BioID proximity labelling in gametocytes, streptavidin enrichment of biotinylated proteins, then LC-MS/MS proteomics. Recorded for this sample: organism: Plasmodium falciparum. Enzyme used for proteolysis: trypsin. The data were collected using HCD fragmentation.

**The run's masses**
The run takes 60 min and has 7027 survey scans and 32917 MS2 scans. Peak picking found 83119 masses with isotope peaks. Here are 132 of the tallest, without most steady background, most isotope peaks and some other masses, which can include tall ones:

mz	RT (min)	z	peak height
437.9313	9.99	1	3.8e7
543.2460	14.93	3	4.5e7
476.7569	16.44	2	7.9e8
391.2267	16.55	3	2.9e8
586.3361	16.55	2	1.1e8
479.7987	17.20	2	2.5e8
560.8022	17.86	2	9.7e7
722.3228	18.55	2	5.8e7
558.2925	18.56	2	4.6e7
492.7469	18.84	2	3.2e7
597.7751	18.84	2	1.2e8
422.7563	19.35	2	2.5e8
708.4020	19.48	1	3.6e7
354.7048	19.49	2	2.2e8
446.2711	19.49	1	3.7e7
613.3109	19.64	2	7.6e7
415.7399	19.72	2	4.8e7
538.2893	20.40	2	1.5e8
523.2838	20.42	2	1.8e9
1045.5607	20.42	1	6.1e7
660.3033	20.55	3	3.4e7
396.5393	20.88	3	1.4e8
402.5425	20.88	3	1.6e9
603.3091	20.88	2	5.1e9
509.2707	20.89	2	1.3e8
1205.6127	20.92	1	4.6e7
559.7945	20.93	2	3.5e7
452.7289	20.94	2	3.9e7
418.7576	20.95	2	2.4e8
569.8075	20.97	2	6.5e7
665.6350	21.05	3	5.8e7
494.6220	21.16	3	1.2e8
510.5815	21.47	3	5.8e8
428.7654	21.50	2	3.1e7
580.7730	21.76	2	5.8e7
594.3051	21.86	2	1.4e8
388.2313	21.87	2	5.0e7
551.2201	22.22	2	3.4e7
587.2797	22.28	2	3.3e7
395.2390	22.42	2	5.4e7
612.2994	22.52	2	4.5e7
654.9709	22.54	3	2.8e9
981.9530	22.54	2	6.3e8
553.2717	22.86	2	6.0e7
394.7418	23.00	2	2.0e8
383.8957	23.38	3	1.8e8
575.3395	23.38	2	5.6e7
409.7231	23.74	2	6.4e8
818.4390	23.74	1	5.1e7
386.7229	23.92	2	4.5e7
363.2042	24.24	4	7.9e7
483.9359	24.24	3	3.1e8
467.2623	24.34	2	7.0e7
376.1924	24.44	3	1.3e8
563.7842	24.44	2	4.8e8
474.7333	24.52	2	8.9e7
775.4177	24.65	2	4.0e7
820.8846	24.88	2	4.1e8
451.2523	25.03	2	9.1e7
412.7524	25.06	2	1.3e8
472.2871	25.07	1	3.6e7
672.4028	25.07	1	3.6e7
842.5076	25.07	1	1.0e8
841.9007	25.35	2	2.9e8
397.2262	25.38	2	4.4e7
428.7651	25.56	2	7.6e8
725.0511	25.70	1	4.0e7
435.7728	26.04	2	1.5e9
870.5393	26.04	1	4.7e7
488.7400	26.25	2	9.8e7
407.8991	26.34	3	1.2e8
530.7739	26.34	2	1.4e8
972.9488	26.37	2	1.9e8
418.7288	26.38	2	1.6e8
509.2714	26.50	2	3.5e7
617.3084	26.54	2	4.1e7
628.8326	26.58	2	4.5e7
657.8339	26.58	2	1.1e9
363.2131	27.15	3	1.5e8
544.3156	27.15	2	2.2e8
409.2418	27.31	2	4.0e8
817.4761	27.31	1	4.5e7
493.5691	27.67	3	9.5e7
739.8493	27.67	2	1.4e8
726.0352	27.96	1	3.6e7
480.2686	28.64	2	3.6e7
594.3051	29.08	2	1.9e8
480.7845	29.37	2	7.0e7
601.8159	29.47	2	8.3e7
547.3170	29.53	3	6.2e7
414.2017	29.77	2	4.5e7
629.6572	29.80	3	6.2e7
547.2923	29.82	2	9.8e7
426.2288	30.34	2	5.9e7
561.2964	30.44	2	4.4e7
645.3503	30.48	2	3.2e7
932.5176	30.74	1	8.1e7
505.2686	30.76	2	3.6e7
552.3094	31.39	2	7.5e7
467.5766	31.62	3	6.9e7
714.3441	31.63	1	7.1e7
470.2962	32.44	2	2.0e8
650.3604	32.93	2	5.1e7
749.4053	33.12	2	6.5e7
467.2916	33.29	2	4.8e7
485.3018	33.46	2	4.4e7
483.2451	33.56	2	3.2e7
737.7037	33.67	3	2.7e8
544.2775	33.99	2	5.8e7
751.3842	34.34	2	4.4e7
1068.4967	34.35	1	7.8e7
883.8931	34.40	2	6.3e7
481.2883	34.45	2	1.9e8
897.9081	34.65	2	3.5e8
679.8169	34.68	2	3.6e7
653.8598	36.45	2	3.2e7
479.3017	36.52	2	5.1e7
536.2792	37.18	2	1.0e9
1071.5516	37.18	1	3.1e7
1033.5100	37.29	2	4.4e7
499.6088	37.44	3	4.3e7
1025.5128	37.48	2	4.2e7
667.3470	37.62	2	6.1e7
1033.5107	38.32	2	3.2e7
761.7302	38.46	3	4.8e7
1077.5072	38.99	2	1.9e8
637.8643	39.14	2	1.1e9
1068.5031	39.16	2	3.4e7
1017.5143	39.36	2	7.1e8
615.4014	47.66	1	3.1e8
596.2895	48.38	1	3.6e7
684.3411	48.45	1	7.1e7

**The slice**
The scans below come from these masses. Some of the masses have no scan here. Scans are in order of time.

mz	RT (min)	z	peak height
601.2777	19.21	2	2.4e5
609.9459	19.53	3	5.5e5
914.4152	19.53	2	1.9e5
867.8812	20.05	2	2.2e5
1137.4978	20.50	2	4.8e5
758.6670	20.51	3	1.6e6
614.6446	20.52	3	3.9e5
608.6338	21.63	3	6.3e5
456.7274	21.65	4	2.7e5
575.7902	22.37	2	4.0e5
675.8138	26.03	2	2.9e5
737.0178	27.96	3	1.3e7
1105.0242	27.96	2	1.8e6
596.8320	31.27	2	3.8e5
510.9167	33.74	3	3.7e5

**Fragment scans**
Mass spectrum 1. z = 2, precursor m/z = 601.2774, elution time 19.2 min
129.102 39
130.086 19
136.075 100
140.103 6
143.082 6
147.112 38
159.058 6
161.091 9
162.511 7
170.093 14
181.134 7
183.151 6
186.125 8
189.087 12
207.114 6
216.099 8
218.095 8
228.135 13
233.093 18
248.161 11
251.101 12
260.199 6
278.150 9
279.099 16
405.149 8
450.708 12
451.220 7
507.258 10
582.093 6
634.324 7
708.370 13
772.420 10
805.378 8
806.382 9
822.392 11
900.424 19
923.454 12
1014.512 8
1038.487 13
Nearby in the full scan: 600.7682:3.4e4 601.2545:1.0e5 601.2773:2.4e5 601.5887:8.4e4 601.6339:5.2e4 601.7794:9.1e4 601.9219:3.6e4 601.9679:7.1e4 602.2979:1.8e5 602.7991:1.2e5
Fragment assignments: 147.11 y1 +K, 260.20 y2 +I, 708.37 y6, 923.45 y8 +TN, 1038.49 y9 +D, 279.10 b2 +YD, 129.10 y1-H2O, 130.09 y1-NH3, 634.32 y5-NH3, 805.38 y7-NH3, 251.10 a2, 216.10 TN internal, 228.14 NI internal, 136.08 imm. Y
Proposed peptides:
* YDTNGNYNIK [0.99]

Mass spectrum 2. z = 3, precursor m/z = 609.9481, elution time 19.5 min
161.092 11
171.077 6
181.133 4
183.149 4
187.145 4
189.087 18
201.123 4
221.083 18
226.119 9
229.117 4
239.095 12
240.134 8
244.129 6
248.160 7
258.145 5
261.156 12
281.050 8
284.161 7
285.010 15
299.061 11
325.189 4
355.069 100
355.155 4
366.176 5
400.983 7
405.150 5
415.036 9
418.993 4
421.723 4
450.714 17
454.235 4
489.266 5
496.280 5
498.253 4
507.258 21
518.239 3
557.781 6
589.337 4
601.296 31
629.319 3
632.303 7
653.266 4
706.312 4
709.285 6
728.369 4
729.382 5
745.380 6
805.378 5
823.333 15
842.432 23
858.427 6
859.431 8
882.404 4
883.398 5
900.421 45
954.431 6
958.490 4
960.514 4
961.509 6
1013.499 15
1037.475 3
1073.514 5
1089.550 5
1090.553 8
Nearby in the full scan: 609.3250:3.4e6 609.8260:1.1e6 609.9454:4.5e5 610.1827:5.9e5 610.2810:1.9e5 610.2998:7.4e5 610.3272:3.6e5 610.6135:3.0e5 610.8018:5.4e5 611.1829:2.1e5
Fragment assignments: 632.30 y5, 745.38 y6 +L, 842.43 y7 +P, 421.72 y7^2, 229.12 b2 +DI, 366.18 b3 +H, 709.29 b6 +NDN, 355.16 b6^2, 823.33 b7 +N, 258.15 y2-NH3, 728.37 y6-NH3, 201.12 a2
Proposed peptides:
* DIHNDNNYPLNENQK [0.90]

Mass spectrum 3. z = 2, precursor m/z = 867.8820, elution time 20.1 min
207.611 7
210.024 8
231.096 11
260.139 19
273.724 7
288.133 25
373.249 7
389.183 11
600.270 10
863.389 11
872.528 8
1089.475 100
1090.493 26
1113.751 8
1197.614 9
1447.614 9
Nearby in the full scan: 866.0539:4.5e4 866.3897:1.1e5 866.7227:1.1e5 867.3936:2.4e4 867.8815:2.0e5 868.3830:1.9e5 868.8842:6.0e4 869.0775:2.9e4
Fragment assignments: 863.39 y8, 1089.48 y10 +PE, 1447.61 y13 +TEQ, 288.13 b2 +TW, 389.18 b3 +T, 600.27 y11-H2O^2, 260.14 a2, 231.10 TE internal
Proposed peptides:
* TWTEQPEAESSQADR [0.85]

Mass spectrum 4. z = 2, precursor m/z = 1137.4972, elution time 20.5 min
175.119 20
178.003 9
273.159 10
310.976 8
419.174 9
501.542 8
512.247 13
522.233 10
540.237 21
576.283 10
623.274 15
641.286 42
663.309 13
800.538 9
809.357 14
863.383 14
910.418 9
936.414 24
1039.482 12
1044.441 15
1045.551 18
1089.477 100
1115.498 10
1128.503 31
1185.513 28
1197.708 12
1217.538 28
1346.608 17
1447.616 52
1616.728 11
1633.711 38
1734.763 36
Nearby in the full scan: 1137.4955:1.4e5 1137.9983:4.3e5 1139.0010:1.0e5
Against scan 3, the neutral mass is about 539.23 Da heavier. Recurring here: that scan's y8, y10 and y13.
Fragment assignments: 175.12 y1 +R, 576.28 y5, 663.31 y6 +S, 863.38 y8 +AE, 1089.48 y10 +PE, 1217.54 y11 +Q, 1346.61 y12 +E, 1447.62 y13 +T, 1633.71 y14 +W, 1734.76 y15 +T, 936.41 y16^2 +H, 1044.44 y18^2 +SE, 540.24 b5, 641.29 b6 +T, 1185.51 b10, 522.23 b5-H2O, 623.27 b6-H2O, 809.36 b7-H2O, 910.42 b8-H2O, 512.25 a5, 1128.50 prec-H2O^2
Proposed peptides:
* SVSEHTWTEQPEAESSQADR [0.99]

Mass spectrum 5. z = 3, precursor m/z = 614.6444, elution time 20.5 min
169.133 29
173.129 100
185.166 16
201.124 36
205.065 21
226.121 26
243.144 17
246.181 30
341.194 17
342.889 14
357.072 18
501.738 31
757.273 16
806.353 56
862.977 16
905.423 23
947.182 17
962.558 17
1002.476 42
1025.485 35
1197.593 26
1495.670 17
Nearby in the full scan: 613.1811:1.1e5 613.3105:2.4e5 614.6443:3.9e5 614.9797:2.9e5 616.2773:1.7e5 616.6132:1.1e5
Fragment assignments: 246.18 y2 +VK, 806.35 y7, 905.42 y8 +V, 1002.48 y9 +P, 501.74 y9^2, 201.12 b2 +SL, 173.13 a2, 243.14 NK internal
Proposed peptides:
* SLNKPVNSPVDDNTDVK [0.90]

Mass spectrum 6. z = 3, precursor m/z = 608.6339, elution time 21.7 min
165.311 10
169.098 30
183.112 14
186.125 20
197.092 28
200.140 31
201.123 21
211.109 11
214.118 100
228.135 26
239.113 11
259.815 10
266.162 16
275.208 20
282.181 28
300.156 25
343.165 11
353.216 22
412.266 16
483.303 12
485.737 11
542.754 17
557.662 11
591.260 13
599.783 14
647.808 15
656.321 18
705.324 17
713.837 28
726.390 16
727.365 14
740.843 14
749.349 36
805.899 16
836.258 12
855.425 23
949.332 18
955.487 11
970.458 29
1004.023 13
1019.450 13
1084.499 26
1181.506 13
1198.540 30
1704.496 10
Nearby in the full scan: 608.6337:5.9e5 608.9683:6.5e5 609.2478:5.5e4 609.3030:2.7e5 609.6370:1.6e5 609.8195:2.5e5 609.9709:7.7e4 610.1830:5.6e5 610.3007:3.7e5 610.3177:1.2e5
Fragment assignments: 275.21 y2 +KK, 412.27 y3 +H, 483.30 y4 +A, 726.39 y6 +DQ, 855.43 y7 +E, 970.46 y8 +D, 485.74 y8^2, 1084.50 y9 +N, 542.75 y9^2, 1198.54 y10 +N, 599.78 y10^2, 656.32 y11^2 +L, 713.84 y12^2 +D, 749.35 y13^2 +A, 805.90 y14^2 +L, 214.12 b2 +VN, 1181.51 y10-NH3, 591.26 y10-NH3^2, 647.81 y11-NH3^2, 705.32 y12-NH3^2, 740.84 y13-NH3^2, 197.09 b2-NH3, 186.13 a2, 200.14 NL-CO internal, 228.14 NL internal, 266.16 HK internal, 300.16 LAD internal
Proposed peptides:
* VNLADLNNDEDQAHKK [0.99]

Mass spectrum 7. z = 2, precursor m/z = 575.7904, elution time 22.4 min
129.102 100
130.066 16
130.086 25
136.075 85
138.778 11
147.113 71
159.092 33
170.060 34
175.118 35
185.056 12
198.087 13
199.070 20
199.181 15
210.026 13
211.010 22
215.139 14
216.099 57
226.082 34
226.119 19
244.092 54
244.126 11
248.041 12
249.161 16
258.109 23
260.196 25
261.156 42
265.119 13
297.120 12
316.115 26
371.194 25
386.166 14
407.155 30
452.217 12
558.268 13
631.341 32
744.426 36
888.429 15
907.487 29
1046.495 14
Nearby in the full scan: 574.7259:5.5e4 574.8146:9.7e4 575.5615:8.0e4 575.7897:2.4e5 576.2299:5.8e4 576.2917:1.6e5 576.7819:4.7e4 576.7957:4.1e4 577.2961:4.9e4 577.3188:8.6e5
Fragment assignments: 147.11 y1 +K, 261.16 y2 +N, 631.34 y5 +EQI, 744.43 y6 +I, 907.49 y7 +Y, 244.09 b2 +NE, 407.16 b3 +Y, 129.10 y1-H2O, 130.09 y1-NH3, 244.13 y2-NH3, 226.08 b2-H2O, 216.10 a2, 258.11 EQ internal, 371.19 IEQ internal, 136.08 imm. Y
Proposed peptides:
* NEYIEQINK [0.98]

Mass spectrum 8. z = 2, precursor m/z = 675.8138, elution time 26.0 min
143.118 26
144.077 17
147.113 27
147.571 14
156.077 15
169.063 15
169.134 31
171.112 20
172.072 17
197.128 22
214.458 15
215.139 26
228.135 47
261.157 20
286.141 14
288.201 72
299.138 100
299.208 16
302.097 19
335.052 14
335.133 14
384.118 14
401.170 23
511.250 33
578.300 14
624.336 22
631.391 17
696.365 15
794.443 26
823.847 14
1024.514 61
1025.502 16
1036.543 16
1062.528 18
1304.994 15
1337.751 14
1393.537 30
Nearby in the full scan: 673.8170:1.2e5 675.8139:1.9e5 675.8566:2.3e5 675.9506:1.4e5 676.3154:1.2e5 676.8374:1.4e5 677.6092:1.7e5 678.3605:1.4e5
Fragment assignments: 147.11 y1 +K, 261.16 y2 +N, 511.25 y4 +SY, 624.34 y5 +I, 794.44 y7 +AV, 299.14 a2, 286.14 DAV internal, 302.10 DDA internal, 401.17 DDAV internal
Proposed peptides:
* YYDDAVISYNK [0.99]

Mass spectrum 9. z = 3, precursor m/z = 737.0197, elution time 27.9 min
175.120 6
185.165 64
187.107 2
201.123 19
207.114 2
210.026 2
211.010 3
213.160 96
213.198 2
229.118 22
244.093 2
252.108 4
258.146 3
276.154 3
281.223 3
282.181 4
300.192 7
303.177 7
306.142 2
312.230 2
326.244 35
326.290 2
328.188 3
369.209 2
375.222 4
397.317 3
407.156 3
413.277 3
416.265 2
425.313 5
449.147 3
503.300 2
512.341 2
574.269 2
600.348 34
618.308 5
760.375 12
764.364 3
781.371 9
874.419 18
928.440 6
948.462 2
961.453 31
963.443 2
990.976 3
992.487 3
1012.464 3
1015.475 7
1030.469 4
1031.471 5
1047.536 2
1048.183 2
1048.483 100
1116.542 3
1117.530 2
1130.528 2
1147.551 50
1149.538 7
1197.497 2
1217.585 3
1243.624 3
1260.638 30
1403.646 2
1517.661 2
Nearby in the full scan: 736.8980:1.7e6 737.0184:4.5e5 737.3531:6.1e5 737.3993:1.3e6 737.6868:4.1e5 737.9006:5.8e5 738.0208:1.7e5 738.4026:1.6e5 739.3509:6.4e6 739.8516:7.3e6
Fragment assignments: 276.15 y2 +EK, 375.22 y3 +V, 618.31 y5 +NE, 781.37 y6 +Y, 928.44 y7 +F, 1015.48 y8 +S, 1116.54 y9 +T, 1217.59 y10 +T, 1403.65 y12 +GE, 1517.66 y13 +N, 990.98 y17^2, 229.12 b2 +VE, 328.19 b3 +V, 992.49 b9, 258.15 y2-H2O, 201.12 a2, 300.19 a3
Proposed peptides:
* VEVLNHNGETTSFYNEVEK [0.99]
Another precursor seems to contribute: LVIVSSNC[Carbamidomethyl]PSIQR, charge 2, m/z 736.90; its peaks: 175.12 y1, 213.16 b2, 303.18 y2, 326.24 b3, 416.27 y3, 425.31 b4, 512.34 b5, 600.35 y5, 760.38 y6, 874.42 y7, 961.45 y8, 1048.48 y9, 1147.55 y10, 1260.64 y11

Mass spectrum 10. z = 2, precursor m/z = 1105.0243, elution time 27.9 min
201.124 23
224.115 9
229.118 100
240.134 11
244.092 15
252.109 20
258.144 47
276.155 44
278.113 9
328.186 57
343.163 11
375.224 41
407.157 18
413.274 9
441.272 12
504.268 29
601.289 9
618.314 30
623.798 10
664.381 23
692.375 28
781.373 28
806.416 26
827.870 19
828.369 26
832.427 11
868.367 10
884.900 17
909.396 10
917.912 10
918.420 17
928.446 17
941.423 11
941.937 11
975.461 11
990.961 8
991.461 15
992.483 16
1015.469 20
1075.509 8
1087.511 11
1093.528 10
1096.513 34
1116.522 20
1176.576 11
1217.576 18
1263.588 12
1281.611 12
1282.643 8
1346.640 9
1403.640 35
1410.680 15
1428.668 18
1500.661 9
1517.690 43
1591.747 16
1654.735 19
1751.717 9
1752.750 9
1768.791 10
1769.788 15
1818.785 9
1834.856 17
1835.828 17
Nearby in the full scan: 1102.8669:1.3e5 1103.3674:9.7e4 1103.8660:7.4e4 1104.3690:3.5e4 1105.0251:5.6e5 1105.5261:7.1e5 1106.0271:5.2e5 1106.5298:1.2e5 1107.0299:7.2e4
Same neutral mass as scan 9, in a different charge state and at about the same time. The peaks in common include scan 9's y6, y7, y8, y9, y10, y12, y13 and y17^2.
Fragment assignments: 276.16 y2 +EK, 375.22 y3 +V, 504.27 y4 +E, 618.31 y5 +N, 781.37 y6 +Y, 928.45 y7 +F, 1015.47 y8 +S, 1116.52 y9 +T, 1217.58 y10 +T, 1403.64 y12 +GE, 1517.69 y13 +N, 1654.74 y14 +H, 827.87 y14^2, 1768.79 y15 +N, 884.90 y15^2, 941.42 y16^2 +L, 990.96 y17^2 +V, 229.12 b2 +VE, 328.19 b3 +V, 441.27 b4 +L, 692.38 b6 +NH, 806.42 b7 +N, 992.48 b9 +GE, 1093.53 b10 +T, 1281.61 b12 +TS, 1428.67 b13 +F, 1591.75 b14 +Y, 1834.86 b16 +NE, 917.91 b16^2, 258.14 y2-H2O, 601.29 y5-NH3, 1500.66 y13-NH3, 1751.72 y15-NH3, 975.46 b9-NH3, 1075.51 b10-H2O, 1176.58 b11-H2O, 1263.59 b12-H2O, 1410.68 b13-H2O, 909.40 b16-NH3^2, 201.12 a2, 413.27 a4, 664.38 a6, 1096.51 prec-NH3^2, 224.12 NH-CO internal, 244.09 NE internal, 252.11 NH internal, 278.11 YN internal, 343.16 NEV internal, 407.16 YNE internal, 828.37 y14^2 M+1, 918.42 b16^2 M+1, 991.46 y17^2 M+1, 1769.79 y15 M+1
Proposed peptides:
* VEVLNHNGETTSFYNEVEK [0.99]

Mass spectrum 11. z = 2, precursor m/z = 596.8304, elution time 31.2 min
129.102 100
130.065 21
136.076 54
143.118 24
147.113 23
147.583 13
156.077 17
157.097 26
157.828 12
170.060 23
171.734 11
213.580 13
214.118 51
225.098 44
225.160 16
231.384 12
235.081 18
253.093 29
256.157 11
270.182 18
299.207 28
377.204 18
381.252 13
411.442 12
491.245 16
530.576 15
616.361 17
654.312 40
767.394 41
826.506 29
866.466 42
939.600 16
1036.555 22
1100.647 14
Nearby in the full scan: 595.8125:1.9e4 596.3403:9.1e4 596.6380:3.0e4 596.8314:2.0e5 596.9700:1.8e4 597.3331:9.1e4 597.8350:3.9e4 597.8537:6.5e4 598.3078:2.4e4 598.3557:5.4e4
Fragment assignments: 147.11 y1 +K, 377.20 y3 +TE, 491.25 y4 +N, 654.31 y5 +Y, 767.39 y6 +L, 866.47 y7 +V, 1036.56 y9 +GL, 157.10 b2 +GV, 214.12 b3 +G, 129.10 a2, 270.18 VGL internal, 136.08 imm. Y
Proposed peptides:
* GVGLVLYNTEK [0.99]

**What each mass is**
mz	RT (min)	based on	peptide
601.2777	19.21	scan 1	YDTNGNYNIK
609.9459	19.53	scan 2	DIHNDNNYPLNENQK
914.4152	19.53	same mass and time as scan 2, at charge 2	DIHNDNNYPLNENQK
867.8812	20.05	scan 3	TWTEQPEAESSQADR
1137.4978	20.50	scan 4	SVSEHTWTEQPEAESSQADR
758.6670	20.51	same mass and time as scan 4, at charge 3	SVSEHTWTEQPEAESSQADR
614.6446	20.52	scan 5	SLNKPVNSPVDDNTDVK
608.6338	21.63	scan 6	VNLADLNNDEDQAHKK
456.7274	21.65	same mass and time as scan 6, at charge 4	VNLADLNNDEDQAHKK
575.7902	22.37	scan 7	NEYIEQINK
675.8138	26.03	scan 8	YYDDAVISYNK
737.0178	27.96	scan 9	VEVLNHNGETTSFYNEVEK
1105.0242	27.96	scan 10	VEVLNHNGETTSFYNEVEK
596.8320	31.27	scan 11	GVGLVLYNTEK
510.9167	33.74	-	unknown